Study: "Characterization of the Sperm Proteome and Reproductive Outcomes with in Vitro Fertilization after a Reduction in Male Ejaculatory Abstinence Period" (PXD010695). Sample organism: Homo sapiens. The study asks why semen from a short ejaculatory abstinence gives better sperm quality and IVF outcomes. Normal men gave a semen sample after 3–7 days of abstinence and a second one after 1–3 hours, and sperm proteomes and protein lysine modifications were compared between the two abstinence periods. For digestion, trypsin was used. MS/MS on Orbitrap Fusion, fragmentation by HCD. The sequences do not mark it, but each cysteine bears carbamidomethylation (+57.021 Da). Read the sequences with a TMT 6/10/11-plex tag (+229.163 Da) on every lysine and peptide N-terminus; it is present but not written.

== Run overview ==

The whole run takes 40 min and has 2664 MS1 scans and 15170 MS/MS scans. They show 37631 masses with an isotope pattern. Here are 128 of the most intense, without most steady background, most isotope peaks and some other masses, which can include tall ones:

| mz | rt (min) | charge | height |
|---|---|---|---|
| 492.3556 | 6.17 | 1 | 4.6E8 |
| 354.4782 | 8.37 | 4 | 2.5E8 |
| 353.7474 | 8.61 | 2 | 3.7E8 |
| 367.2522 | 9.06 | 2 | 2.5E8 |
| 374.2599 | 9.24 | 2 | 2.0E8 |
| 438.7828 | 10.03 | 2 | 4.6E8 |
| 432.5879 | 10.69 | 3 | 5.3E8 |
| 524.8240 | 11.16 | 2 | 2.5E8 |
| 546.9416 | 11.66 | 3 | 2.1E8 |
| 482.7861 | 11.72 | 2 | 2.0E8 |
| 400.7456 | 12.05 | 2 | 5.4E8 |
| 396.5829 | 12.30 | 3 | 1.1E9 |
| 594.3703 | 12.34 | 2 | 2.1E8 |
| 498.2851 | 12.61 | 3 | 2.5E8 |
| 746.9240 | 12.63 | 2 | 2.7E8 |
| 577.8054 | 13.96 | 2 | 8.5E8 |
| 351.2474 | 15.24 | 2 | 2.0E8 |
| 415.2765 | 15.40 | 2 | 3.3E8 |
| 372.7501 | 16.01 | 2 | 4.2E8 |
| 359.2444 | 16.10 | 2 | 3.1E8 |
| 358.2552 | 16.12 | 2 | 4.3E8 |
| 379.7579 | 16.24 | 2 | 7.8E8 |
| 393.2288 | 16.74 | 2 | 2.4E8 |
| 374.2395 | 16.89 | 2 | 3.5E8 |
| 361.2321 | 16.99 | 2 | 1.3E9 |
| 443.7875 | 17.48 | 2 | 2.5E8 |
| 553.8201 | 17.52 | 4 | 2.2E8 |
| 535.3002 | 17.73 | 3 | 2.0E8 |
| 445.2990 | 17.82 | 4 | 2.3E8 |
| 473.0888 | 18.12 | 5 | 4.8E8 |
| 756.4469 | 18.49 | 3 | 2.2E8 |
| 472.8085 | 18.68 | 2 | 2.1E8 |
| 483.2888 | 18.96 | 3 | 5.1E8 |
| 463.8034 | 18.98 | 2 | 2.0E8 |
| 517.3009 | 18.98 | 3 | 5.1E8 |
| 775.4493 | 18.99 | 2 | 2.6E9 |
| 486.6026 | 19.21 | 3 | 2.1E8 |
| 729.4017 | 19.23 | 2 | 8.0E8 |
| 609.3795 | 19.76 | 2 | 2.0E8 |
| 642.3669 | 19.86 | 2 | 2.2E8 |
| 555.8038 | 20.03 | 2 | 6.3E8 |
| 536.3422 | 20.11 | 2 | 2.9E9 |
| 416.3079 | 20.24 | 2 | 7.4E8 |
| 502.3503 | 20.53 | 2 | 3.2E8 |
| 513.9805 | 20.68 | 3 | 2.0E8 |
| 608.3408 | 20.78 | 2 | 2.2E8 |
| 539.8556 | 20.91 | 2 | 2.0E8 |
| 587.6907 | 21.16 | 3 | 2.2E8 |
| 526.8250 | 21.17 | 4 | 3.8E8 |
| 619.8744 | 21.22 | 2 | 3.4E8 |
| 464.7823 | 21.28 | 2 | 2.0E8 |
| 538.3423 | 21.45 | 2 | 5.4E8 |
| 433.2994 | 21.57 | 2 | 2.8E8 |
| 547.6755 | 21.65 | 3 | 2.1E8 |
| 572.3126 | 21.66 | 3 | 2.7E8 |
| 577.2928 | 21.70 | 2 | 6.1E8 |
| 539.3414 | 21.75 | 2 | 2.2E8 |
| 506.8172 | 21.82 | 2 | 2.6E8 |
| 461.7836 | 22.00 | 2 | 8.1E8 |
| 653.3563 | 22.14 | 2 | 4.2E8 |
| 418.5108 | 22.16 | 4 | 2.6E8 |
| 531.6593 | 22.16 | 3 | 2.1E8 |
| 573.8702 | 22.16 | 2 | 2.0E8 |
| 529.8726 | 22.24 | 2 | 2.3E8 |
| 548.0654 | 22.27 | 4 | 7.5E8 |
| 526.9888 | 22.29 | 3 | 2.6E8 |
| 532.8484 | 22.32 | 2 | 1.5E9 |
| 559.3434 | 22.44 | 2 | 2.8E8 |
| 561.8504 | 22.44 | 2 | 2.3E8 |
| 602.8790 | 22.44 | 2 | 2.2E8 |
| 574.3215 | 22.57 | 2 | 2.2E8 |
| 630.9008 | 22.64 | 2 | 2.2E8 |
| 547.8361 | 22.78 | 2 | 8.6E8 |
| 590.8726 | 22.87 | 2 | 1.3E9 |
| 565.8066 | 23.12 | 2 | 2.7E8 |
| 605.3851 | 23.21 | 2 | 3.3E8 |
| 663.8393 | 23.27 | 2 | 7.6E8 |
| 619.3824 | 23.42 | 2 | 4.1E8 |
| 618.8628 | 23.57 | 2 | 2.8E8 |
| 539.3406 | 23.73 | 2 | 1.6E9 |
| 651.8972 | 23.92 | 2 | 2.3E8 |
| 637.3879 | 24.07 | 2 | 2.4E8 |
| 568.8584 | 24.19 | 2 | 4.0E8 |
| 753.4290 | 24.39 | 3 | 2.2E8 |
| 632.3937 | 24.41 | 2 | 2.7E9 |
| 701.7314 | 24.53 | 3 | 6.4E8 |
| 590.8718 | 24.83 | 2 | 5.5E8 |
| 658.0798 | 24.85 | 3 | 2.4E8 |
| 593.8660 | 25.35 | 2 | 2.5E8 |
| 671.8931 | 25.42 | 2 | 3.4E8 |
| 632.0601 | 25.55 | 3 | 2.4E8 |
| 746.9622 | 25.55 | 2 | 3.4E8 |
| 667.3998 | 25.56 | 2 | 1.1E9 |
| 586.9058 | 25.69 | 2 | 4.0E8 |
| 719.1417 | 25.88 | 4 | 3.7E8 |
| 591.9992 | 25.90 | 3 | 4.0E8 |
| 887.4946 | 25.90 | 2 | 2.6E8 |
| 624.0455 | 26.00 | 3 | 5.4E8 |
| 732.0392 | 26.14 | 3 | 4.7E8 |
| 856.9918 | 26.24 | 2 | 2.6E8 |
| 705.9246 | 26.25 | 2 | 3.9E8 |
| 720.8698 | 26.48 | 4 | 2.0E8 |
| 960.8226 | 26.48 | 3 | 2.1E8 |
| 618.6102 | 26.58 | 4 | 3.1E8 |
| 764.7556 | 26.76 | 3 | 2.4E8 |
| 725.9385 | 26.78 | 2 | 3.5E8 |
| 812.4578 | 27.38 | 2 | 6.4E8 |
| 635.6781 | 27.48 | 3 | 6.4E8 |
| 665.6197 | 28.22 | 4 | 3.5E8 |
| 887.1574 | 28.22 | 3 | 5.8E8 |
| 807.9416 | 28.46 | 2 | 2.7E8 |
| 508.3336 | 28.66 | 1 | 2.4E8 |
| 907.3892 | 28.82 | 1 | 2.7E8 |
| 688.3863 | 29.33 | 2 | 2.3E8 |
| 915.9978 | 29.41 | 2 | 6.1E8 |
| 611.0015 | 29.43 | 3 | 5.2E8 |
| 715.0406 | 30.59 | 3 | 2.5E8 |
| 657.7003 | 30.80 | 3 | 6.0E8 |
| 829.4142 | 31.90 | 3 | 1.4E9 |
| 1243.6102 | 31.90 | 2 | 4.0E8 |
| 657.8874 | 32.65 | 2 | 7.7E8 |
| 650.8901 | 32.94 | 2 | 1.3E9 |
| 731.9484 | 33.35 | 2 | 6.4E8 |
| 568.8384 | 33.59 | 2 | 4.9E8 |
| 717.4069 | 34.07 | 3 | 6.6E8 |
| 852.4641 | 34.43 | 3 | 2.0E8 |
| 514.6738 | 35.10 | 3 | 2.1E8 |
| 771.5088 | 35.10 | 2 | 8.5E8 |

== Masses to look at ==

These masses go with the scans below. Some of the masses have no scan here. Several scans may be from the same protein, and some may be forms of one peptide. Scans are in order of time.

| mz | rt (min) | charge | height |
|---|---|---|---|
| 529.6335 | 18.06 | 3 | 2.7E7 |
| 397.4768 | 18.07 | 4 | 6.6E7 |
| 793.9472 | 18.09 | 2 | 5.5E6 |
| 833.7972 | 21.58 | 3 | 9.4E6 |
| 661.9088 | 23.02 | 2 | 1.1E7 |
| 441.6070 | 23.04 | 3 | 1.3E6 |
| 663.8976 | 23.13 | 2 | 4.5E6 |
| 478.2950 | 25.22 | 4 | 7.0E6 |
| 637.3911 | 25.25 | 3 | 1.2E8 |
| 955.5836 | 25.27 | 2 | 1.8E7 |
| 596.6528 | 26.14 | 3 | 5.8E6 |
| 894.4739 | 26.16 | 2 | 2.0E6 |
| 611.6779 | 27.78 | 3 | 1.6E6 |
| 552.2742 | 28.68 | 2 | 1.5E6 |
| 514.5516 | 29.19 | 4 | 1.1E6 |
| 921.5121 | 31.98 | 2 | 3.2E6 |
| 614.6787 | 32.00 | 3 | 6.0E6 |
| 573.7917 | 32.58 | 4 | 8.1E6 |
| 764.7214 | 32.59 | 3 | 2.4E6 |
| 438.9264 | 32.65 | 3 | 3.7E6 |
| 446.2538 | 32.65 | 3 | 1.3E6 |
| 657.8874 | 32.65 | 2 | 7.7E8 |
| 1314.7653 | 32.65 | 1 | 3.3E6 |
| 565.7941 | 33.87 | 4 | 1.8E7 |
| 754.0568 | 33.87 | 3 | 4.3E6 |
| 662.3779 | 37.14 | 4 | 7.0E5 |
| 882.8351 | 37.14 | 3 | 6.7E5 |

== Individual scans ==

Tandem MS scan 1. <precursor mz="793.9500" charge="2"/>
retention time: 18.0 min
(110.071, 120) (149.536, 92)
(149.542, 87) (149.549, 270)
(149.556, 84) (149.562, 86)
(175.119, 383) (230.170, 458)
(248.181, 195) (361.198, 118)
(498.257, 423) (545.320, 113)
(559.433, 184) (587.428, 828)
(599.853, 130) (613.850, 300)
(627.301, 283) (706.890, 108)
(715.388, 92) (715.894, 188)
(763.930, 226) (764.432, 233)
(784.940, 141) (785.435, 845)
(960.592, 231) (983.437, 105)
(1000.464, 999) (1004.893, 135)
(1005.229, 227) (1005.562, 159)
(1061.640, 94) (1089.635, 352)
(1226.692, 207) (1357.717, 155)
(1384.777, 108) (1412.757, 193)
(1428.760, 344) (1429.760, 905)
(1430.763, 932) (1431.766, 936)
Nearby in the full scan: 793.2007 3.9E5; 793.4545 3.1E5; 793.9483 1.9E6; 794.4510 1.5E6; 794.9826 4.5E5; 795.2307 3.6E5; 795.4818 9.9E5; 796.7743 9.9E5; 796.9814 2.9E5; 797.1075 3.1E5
Likeliest peptide: KPFEEHWR
Probability: 0.99
From: Succinate dehydrogenase [ubiquinone] flavoprotein subunit, mitochondrial (SDHA, P31040)
Annotation: imm H 110.071, y1+ 175.119, whole tag 230.170, y2+ 361.198, y3+ 498.257, b5++ 545.320, a1+ 559.433, b1+ 587.428, b6++ 613.850, y4+ 627.301, b7++ 706.890, prec-H2O++ 784.940, prec-NH3++ 785.435, b4+ 960.592, y7-NH3+ 983.437, y7+ 1000.464, a5+ 1061.640, b5+ 1089.635, b6+ 1226.692

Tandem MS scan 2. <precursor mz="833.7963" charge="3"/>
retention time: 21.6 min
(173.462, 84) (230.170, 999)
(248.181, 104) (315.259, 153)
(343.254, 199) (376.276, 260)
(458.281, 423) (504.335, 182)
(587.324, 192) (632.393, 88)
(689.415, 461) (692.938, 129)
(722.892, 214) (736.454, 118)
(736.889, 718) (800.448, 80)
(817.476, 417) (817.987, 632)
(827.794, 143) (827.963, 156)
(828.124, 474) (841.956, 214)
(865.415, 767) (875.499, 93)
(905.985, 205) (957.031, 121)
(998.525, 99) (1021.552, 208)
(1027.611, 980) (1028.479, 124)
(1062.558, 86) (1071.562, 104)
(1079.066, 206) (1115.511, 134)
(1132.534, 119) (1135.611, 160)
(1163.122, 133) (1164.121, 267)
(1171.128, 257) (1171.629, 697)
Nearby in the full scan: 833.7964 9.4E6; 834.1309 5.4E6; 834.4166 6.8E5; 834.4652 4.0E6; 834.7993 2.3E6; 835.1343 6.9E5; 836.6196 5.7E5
Likeliest peptide: IDEYDYSKPIQGQQK
Probability: 0.99
From: Succinate dehydrogenase [ubiquinone] flavoprotein subunit, mitochondrial (SDHA, P31040)
Annotation: whole tag 230.170, a1+ 315.259, b1+ 343.254, y1+ 376.276, b2+ 458.281, y2+ 504.335, b3+ 587.324, y3+ 632.393, y4+ 689.415, y8++ 692.938, y9++ 736.454, b8++ 736.889, y5-NH3+ 800.448, y5+ 817.476, y10++ 817.987, prec-H2O+++ 827.794, prec-NH3+++ 828.124, b10++ 841.956, b5+ 865.415, y11++ 875.499, b11++ 905.985, y12++ 957.031, b13++ 998.525, y13++ 1021.552, y7+ 1027.611, b6+ 1028.479, b14++ 1062.558, y14++ 1079.066, b7+ 1115.511

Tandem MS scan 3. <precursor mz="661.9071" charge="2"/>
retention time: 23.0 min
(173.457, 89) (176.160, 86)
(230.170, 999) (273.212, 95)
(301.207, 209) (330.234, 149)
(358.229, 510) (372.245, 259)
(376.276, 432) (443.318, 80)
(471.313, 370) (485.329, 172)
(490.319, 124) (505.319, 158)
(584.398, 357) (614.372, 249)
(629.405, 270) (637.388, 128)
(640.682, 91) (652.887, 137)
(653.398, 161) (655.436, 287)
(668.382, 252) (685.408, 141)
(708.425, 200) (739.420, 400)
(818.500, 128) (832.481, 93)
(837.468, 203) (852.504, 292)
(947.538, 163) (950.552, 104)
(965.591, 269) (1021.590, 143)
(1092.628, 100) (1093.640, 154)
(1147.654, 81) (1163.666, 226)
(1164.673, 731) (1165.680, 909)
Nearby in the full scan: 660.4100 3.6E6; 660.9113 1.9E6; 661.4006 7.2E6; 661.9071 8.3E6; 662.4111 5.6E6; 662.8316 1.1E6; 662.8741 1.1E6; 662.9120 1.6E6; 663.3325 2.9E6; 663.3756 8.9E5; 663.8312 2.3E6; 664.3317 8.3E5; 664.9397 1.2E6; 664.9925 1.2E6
Likeliest peptide: QLLAYEK
Probability: 0.99
From: DCC-interacting protein 13-beta (APPL2, Q8NEU8)
Annotation: whole tag 230.170, a1+ 330.234, b1+ 358.229, y1+ 376.276, a2+ 443.318, b2+ 471.313, y2+ 505.319, b3+ 584.398, prec-NH3++ 653.398, b4+ 655.436, y3+ 668.382, y4+ 739.420, b5+ 818.500, y5+ 852.504, b6+ 947.538, y6+ 965.591
Probably mixed in: AAIEAFNK, 2+, precursor 661.40. Ions: b2+ 372.245, b3+ 485.329, y2+ 490.319, b4+ 614.372, y3+ 637.388, b5+ 685.408, y4+ 708.425, b6+ 832.481, y5+ 837.468, y6+ 950.552, y7+ 1021.590

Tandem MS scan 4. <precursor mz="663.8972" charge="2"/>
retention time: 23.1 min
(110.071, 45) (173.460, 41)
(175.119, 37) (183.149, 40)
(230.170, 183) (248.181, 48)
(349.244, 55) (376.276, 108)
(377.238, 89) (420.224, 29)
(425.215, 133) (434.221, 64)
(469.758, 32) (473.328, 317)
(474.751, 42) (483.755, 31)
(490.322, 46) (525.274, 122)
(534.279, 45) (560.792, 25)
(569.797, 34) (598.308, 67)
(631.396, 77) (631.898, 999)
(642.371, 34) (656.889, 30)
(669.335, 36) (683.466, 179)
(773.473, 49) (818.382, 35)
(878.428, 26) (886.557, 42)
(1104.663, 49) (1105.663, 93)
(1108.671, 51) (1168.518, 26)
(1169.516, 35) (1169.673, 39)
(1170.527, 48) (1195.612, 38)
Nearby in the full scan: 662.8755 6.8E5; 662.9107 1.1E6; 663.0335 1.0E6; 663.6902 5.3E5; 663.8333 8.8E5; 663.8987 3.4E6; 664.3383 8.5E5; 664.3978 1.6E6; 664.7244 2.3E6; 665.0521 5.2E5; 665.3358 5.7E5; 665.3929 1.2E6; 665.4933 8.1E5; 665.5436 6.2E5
Likeliest peptide: FLGSM[Oxidation]AVK
Probability: 0.90
From: DCC-interacting protein 13-beta (APPL2, Q8NEU8)
Annotation: whole tag 230.170, a1+ 349.244, y1+ 376.276, b1+ 377.238, b2+ 490.322, prec-CH4SO++ 631.898, y6-CH4SO+ 773.473, y7-CH4SO+ 886.557

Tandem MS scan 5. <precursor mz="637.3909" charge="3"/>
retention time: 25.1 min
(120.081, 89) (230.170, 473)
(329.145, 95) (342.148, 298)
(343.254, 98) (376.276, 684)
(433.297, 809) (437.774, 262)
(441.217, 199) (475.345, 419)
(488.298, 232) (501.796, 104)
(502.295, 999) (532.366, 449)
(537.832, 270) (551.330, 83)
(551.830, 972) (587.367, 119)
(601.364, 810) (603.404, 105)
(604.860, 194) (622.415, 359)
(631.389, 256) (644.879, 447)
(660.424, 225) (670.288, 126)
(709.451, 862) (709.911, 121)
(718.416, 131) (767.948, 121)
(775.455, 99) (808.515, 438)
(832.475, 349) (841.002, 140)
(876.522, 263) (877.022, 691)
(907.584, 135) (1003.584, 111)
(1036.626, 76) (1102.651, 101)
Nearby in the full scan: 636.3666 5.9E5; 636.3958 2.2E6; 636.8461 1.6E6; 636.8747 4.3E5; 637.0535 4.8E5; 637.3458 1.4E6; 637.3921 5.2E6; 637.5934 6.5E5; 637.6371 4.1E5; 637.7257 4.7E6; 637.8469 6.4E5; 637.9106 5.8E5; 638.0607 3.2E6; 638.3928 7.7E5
Likeliest peptide: SKAEEVVSFVK
Probability: 0.99
From: FUN14 domain-containing protein 2 (FUNDC2, Q9BWH2)
Annotation: imm F 120.081, whole tag 230.170, y1+ 376.276, b4++ 437.774, y2+ 475.345, b5++ 502.295, b6++ 551.830, b7++ 601.364, y3+ 622.415, prec-H2O+++ 631.389, b8++ 644.879, y4+ 709.451, b9++ 718.416, b10++ 767.948, y5+ 808.515, y6+ 907.584, b5+ 1003.584, y7+ 1036.626, b6+ 1102.651

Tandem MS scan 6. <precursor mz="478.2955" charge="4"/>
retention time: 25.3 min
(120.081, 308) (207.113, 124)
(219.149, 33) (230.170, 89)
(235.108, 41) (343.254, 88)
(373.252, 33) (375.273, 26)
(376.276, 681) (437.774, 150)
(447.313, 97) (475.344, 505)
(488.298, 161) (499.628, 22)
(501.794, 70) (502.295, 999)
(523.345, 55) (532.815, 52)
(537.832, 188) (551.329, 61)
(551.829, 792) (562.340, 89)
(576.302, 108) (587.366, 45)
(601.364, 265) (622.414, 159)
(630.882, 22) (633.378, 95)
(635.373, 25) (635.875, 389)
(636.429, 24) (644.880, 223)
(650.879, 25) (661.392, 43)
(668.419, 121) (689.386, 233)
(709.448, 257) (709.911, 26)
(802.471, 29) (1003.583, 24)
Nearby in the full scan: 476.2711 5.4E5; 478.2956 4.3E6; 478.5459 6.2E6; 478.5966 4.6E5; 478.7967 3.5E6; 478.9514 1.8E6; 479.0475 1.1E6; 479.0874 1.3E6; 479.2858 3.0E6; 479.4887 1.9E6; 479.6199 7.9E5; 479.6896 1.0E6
Same neutral mass as scan 5, in a different charge state and at about the same time. Recurring here: that scan's b5++, b6++, b7++, b8++, y1+, y2+, y3+ and y4+.
Likeliest peptide: SKAEEVVSFVK
Probability: 0.99
From: FUN14 domain-containing protein 2 (FUNDC2, Q9BWH2)
Annotation: imm F 120.081, internal SF-CO 207.113, whole tag 230.170, internal SF 235.108, b3++ 373.252, y1+ 376.276, b4++ 437.774, y2+ 475.344, b5++ 502.295, b6++ 551.829, b7++ 601.364, y3+ 622.414, b8-H2O++ 635.875, b8++ 644.880, y4+ 709.448, b5+ 1003.583

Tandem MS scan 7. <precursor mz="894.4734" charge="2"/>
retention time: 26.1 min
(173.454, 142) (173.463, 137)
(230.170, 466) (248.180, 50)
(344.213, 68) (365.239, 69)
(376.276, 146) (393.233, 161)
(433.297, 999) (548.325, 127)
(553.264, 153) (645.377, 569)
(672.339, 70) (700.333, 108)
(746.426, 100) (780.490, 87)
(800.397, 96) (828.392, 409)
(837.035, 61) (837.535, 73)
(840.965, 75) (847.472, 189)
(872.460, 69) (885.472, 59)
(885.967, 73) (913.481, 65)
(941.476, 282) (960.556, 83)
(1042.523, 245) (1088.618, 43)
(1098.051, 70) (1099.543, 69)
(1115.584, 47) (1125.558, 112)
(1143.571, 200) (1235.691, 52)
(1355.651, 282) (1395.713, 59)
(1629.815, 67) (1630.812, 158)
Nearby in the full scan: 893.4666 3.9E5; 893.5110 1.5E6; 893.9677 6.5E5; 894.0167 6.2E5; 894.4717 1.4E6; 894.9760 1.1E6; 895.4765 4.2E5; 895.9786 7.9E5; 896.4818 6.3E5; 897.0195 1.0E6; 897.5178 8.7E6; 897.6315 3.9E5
Likeliest peptide: YCFQITTPN[Deamidated]GK
Probability: 0.99
From: DCC-interacting protein 13-beta (APPL2, Q8NEU8)
Annotation: whole tag 230.170, a1+ 365.239, y1+ 376.276, b1+ 393.233, y2+ 433.297, y3+ 548.325, b2+ 553.264, y4+ 645.377, a3+ 672.339, b3+ 700.333, y5+ 746.426, a4+ 800.397, b4+ 828.392, y6+ 847.472, prec-H2O++ 885.472, prec-NH3++ 885.967, a5+ 913.481, b5+ 941.476, y7+ 960.556, b6+ 1042.523, y8+ 1088.618, a7+ 1115.584, b7-H2O+ 1125.558, b7+ 1143.571, y9+ 1235.691, b9+ 1355.651, y10+ 1395.713

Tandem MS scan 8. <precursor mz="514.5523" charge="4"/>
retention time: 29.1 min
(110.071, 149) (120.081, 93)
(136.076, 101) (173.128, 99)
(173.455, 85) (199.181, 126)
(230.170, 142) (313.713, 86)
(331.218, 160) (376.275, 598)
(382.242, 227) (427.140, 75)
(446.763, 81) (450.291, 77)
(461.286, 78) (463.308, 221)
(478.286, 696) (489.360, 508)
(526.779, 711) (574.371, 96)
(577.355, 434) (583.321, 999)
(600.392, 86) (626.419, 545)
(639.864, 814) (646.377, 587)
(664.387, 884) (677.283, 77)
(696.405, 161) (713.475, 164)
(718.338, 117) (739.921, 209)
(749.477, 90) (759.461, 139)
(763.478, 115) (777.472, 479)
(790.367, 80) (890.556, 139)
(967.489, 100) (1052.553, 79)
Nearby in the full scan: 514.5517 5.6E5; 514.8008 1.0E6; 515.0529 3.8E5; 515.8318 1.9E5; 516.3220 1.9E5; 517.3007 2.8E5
Likeliest peptide: TFVSLLICEHHLK
Probability: 0.99
From: Antiviral innate immune response receptor RIG-I (RIGI, O95786)
Annotation: imm H 110.071, imm F 120.081, whole tag 230.170, y3++ 313.713, b1+ 331.218, y1+ 376.275, y4++ 382.242, internal CEH 427.140, y5++ 446.763, a2+ 450.291, b2+ 478.286, y2+ 489.360, y6++ 526.779, b3+ 577.355, y7++ 583.321, y3+ 626.419, y8++ 639.864, b4-H2O+ 646.377, b4+ 664.387, y9++ 696.405, y10++ 739.921, a5+ 749.477, b5-H2O+ 759.461, y4+ 763.478, b5+ 777.472, b6+ 890.556, y6+ 1052.553

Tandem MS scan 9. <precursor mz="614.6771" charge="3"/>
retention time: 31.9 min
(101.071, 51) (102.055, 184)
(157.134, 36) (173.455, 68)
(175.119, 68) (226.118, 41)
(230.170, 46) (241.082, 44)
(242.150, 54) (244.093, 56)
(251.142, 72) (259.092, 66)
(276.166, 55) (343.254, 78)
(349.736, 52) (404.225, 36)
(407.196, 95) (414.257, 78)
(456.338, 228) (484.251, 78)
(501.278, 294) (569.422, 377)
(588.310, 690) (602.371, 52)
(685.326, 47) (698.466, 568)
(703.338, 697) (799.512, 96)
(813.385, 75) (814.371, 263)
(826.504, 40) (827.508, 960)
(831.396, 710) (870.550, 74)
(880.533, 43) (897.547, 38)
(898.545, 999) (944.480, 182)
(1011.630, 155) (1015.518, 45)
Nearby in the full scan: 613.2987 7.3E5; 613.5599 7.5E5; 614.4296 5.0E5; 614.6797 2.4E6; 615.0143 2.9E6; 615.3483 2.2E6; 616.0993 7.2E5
Likeliest peptide: LLLEEALQDSPQTR
Probability: 0.99
From: DCC-interacting protein 13-beta (APPL2, Q8NEU8)
Annotation: imm Q 101.071, imm E 102.055, y1+ 175.119, internal PQ 226.118, whole tag 230.170, internal EE-H2O 241.082, internal LQ 242.150, internal QD 244.093, y4++ 251.142, internal EE 259.092, y2+ 276.166, b1+ 343.254, y3+ 404.225, y7-H2O++ 407.196, b2+ 456.338, y4-NH3+ 484.251, y4+ 501.278, b3+ 569.422, y5+ 588.310, y6-H2O+ 685.326, b4+ 698.466, y6+ 703.338, a5+ 799.512, y7-H2O+ 813.385, y7-NH3+ 814.371, b5+ 827.508, y7+ 831.396, a6+ 870.550, b6-H2O+ 880.533, b6+ 898.545, y8+ 944.480, b7+ 1011.630, y9+ 1015.518

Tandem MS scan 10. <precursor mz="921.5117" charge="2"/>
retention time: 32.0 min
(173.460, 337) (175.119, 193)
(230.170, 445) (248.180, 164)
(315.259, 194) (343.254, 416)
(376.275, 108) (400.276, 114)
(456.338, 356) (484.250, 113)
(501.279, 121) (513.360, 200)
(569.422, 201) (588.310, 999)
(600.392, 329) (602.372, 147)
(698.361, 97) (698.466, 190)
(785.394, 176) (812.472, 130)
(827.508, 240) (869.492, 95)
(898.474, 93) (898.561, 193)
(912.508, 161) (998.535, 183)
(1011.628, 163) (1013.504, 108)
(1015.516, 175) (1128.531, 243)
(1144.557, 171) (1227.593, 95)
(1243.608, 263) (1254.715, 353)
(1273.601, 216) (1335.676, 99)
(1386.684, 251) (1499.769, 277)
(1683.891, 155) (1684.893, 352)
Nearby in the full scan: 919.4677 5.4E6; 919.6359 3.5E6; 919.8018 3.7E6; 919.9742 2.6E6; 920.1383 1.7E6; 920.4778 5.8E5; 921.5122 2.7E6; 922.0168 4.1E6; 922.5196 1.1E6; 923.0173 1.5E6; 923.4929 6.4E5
Same neutral mass as scan 9, at another charge and at about the same time. Recurring here: that scan's b3+, b4+, b5+, b7+, y1+, y4+, y5+ and y9+.
Likeliest peptide: LLLEEALQDSPQTR
Probability: 0.99
From: DCC-interacting protein 13-beta (APPL2, Q8NEU8)
Annotation: y1+ 175.119, whole tag 230.170, a1+ 315.259, b1+ 343.254, b2+ 456.338, y4-NH3+ 484.250, y4+ 501.279, b3+ 569.422, y5+ 588.310, b4+ 698.466, b5+ 827.508, prec-H2O++ 912.508, b7+ 1011.628, y9+ 1015.516, y10+ 1144.557, b9+ 1254.715, y11+ 1273.601, y12+ 1386.684, y13+ 1499.769

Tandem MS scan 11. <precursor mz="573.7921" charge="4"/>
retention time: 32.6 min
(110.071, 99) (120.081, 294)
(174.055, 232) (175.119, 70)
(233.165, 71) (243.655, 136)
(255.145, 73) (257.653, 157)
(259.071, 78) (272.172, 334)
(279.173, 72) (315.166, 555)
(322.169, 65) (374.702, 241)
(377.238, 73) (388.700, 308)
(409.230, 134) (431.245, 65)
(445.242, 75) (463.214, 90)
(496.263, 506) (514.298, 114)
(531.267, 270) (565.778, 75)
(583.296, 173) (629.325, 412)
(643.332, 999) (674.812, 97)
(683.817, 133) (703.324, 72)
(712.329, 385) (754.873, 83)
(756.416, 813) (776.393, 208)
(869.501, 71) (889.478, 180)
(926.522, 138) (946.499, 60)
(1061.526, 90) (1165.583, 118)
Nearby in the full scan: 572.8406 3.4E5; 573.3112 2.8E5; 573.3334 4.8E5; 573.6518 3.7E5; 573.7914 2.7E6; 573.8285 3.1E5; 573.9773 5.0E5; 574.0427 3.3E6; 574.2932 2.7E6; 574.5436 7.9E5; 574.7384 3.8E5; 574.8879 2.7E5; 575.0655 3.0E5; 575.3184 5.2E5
Likeliest peptide: FHDFLGDSW[Dioxidation]GILFSHPR
Probability: 0.90
From: Peroxiredoxin-6 (PRDX6, P30041)
Annotation: imm H 110.071, imm F 120.081, y1+ 175.119, y2-NH3+ 255.145, b2++ 257.653, y2+ 272.172, b3++ 315.166, y5++ 322.169, b1+ 377.238, b4++ 388.700, y3+ 409.230, b5++ 445.242, y4+ 496.263, b2+ 514.298, b7++ 531.267, b8-H2O++ 565.778, b3+ 629.325, y5+ 643.332, b9-H2O++ 674.812, b9++ 683.817, b10-H2O++ 703.324, b10++ 712.329, y6+ 756.416, b4+ 776.393, y7+ 869.501, b5+ 889.478, y8+ 926.522, b6+ 946.499, b7+ 1061.526

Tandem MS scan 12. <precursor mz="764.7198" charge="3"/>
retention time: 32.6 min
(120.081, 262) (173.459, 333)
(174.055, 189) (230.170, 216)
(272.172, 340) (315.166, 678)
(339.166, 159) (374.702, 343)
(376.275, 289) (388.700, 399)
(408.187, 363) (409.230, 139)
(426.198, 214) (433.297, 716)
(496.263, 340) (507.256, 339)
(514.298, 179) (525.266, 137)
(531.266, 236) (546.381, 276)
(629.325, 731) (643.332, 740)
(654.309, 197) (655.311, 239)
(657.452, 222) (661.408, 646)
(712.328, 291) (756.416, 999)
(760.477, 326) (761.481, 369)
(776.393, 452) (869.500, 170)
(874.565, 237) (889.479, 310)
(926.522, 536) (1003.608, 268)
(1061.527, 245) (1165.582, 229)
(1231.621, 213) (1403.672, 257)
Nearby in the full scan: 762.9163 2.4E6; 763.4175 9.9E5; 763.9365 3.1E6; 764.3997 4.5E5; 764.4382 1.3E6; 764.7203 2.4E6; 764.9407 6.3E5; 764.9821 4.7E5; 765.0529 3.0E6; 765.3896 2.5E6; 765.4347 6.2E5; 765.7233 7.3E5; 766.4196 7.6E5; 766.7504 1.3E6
The same neutral mass as scan 11, in a different charge state and at about the same time. The peaks in common include scan 11's b10++, y2+, y3+, y4+, y5+, y6+, y7+ and y8+.
Likeliest peptide: FHDFLGDSW[Dioxidation]GILFSHPR
Probability: 0.90
From: Peroxiredoxin-6 (PRDX6, P30041)
Annotation: imm F 120.081, whole tag 230.170, y2+ 272.172, b3++ 315.166, b4++ 388.700, y3+ 409.230, y4+ 496.263, b2+ 514.298, b7++ 531.266, b3+ 629.325, y5+ 643.332, b10++ 712.328, y6+ 756.416, b4+ 776.393, y7+ 869.500, b5+ 889.479, y8+ 926.522, b7+ 1061.527, y10+ 1231.621, y12+ 1403.672

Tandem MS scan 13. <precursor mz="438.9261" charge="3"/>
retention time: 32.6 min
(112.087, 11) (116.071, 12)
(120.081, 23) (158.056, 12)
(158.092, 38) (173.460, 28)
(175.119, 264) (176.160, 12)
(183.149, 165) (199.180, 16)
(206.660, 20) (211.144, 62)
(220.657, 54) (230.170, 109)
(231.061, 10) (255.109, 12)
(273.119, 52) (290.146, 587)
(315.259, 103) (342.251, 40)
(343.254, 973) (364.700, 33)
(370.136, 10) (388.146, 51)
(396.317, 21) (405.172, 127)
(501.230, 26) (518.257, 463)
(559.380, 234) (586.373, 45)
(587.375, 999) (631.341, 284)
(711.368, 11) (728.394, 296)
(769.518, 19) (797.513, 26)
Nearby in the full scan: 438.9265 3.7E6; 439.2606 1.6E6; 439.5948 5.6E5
Likeliest peptide: LPFPIIDDR
Probability: 0.99
From: Peroxiredoxin-6 (PRDX6, P30041)
Annotation: imm R-NH3 112.087, imm F 120.081, y1-NH3+ 158.092, y1+ 175.119, internal PI-CO 183.149, internal PI 211.144, whole tag 230.170, internal DD 231.061, y2-NH3+ 273.119, y2+ 290.146, a1+ 315.259, b1+ 343.254, y6++ 364.700, y3-NH3+ 388.146, y3+ 405.172, y4-NH3+ 501.230, y4+ 518.257, a3+ 559.380, b3+ 587.375, y5+ 631.341, y6-NH3+ 711.368, y6+ 728.394, a5+ 769.518, b5+ 797.513

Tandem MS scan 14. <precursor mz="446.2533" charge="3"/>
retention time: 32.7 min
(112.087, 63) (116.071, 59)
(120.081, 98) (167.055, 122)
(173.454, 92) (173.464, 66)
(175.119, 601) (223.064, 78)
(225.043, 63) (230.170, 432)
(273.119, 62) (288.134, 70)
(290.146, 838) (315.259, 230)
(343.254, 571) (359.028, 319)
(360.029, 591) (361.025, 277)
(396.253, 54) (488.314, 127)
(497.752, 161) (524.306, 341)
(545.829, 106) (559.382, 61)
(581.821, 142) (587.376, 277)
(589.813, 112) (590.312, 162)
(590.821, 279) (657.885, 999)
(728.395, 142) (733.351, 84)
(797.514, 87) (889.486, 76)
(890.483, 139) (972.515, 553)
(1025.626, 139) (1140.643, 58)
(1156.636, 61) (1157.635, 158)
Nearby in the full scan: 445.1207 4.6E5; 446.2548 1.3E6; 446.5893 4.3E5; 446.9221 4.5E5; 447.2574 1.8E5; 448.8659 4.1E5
Relative to scan 13, the neutral mass is about 21.98 Da heavier. The peaks in common include scan 13's b1+, b3+, b5+, y1+ and y2+.
Likeliest peptide: LPFPIIDDR with a sodium ion in place of a proton (+21.982 Da); the site is not settled
Probability: 0.90
From: Peroxiredoxin-6 (PRDX6, P30041)
Annotation: imm R-NH3 112.087, imm F 120.081, y1+ 175.119, whole tag 230.170, y2-NH3+ 273.119, y2+ 290.146, a1+ 315.259, b1+ 343.254, y8++ 497.752, a3+ 559.382, b3+ 587.376, y6-NH3+ 733.351, b5+ 797.514

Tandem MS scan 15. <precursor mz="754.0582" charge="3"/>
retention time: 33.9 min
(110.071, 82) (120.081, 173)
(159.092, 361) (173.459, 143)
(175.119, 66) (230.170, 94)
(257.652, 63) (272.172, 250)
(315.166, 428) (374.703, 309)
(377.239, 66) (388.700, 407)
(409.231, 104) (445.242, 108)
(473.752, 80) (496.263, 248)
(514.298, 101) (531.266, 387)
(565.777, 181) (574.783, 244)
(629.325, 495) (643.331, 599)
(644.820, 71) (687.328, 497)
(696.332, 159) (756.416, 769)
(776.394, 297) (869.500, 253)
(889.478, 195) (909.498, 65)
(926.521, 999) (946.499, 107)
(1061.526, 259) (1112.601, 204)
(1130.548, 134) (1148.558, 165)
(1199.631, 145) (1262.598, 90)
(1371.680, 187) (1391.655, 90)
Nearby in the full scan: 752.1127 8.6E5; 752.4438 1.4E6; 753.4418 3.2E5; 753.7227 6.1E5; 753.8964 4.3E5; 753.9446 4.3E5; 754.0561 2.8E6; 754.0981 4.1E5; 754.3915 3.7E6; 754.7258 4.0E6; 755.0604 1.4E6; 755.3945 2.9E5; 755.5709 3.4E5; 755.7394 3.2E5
Compared with scan 12, this peptide measures about 31.98 Da lighter. Recurring here: that scan's b7++, y2+, y3+, y4+, y5+, y6+, y7+ and y8+. Moved by the same mass, divided by the ion's charge: that scan's b10++ to 696.332, y10+ to 1199.631, y12+ to 1371.680.
Likeliest peptide: FHDFLGDSWGILFSHPR
Probability: 0.99
From: Peroxiredoxin-6 (PRDX6, P30041)
Annotation: imm H 110.071, imm F 120.081, imm W 159.092, y1+ 175.119, whole tag 230.170, b2++ 257.652, y2+ 272.172, b3++ 315.166, b1+ 377.239, b4++ 388.700, y3+ 409.231, b5++ 445.242, b6++ 473.752, y4+ 496.263, b2+ 514.298, b7++ 531.266, b8-H2O++ 565.777, b8++ 574.783, b3+ 629.325, y5+ 643.331, b10-H2O++ 687.328, b10++ 696.332, y6+ 756.416, b4+ 776.394, y7+ 869.500, b5+ 889.478, y8-NH3+ 909.498, y8+ 926.521, b6+ 946.499, b7+ 1061.526, y9+ 1112.601, b8-H2O+ 1130.548, b8+ 1148.558, y10+ 1199.631, y12+ 1371.680, b10+ 1391.655

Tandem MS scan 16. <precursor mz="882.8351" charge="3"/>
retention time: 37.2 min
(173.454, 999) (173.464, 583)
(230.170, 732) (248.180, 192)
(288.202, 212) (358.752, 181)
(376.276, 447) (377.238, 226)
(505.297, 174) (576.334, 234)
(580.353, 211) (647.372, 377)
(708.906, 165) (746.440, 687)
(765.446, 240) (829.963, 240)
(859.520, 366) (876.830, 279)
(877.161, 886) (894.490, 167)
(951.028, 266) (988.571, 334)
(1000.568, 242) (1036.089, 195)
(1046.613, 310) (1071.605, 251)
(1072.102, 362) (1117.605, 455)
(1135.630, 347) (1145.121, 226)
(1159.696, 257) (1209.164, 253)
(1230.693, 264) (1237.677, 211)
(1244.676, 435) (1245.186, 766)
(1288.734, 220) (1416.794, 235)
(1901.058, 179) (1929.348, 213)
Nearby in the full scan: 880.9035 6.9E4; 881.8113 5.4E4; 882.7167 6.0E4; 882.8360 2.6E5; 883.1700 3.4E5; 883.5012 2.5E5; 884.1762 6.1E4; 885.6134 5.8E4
Likeliest peptide: FQAAVLEELQELSNEALRK
Probability: 0.99
From: F-actin-capping protein subunit alpha-3 (CAPZA3, Q96KX2)
Annotation: whole tag 230.170, y4++ 358.752, y1+ 376.276, b1+ 377.238, b2+ 505.297, b3+ 576.334, y8++ 580.353, b4+ 647.372, y10++ 708.906, b5+ 746.440, y11++ 765.446, y12++ 829.963, b6+ 859.520, prec-H2O+++ 876.830, prec-NH3+++ 877.161, y13++ 894.490, y14++ 951.028, b7+ 988.571, y15++ 1000.568, y16++ 1036.089, y7+ 1046.613, y17++ 1071.605, y17++ 13C 1072.102, b8+ 1117.605, y18++ 1135.630, y8+ 1159.696, b9+ 1230.693, y9+ 1288.734, y10+ 1416.794, y14+ 1901.058

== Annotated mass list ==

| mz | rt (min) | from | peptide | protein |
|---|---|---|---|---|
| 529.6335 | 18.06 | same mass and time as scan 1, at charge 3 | KPFEEHWR | SDHA |
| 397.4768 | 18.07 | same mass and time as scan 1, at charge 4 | KPFEEHWR | SDHA |
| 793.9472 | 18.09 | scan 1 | KPFEEHWR | SDHA |
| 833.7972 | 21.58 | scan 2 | IDEYDYSKPIQGQQK | SDHA |
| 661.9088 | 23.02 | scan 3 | QLLAYEK | APPL2 |
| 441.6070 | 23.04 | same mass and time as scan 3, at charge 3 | QLLAYEK | APPL2 |
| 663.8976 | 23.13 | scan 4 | FLGSM[Oxidation]AVK | APPL2 |
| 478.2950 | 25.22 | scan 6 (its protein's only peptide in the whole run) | SKAEEVVSFVK | FUNDC2 (rests on one peptide) |
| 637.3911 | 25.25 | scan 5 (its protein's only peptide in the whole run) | SKAEEVVSFVK | FUNDC2 (rests on one peptide) |
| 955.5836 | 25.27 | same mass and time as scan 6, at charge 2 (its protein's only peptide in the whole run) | SKAEEVVSFVK | FUNDC2 (rests on one peptide) |
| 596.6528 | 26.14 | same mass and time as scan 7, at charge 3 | YCFQITTPN[Deamidated]GK | APPL2 |
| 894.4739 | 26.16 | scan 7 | YCFQITTPN[Deamidated]GK | APPL2 |
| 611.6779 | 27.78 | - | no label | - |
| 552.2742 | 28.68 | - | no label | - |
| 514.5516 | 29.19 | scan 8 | TFVSLLICEHHLK | RIGI |
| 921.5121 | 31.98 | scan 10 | LLLEEALQDSPQTR | APPL2 |
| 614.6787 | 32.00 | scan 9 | LLLEEALQDSPQTR | APPL2 |
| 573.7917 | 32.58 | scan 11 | FHDFLGDSW[Dioxidation]GILFSHPR | PRDX6 |
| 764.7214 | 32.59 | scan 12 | FHDFLGDSW[Dioxidation]GILFSHPR | PRDX6 |
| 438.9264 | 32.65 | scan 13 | LPFPIIDDR | PRDX6 |
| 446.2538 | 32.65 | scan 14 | LPFPIIDDR plus a sodium ion in place of a proton (+21.982 Da), site not determined | PRDX6 |
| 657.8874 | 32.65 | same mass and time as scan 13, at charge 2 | LPFPIIDDR | PRDX6 |
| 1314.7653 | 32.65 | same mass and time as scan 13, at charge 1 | LPFPIIDDR | PRDX6 |
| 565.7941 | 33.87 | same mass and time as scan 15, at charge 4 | FHDFLGDSWGILFSHPR | PRDX6 |
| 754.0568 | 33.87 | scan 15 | FHDFLGDSWGILFSHPR | PRDX6 |
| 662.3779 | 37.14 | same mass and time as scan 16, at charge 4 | FQAAVLEELQELSNEALRK | CAPZA3 |
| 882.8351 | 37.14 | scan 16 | FQAAVLEELQELSNEALRK | CAPZA3 |

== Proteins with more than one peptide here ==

- Scans 1 and 2: 2 peptides of Succinate dehydrogenase [ubiquinone] flavoprotein subunit, mitochondrial (SDHA, P31040). These scans cover residues 601-623 of its 664 residues.
- Scans 3, 4, 7, 9 and 10: 4 peptides of DCC-interacting protein 13-beta (APPL2, Q8NEU8). These scans cover residues 7-20, 64-70, 340-350 and 498-505 of its 664 residues.
- Scans 11, 12, 13, 14 and 15: 2 peptides of Peroxiredoxin-6 (PRDX6, P30041). These scans cover residues 25-41 and 98-106 of its 224 residues.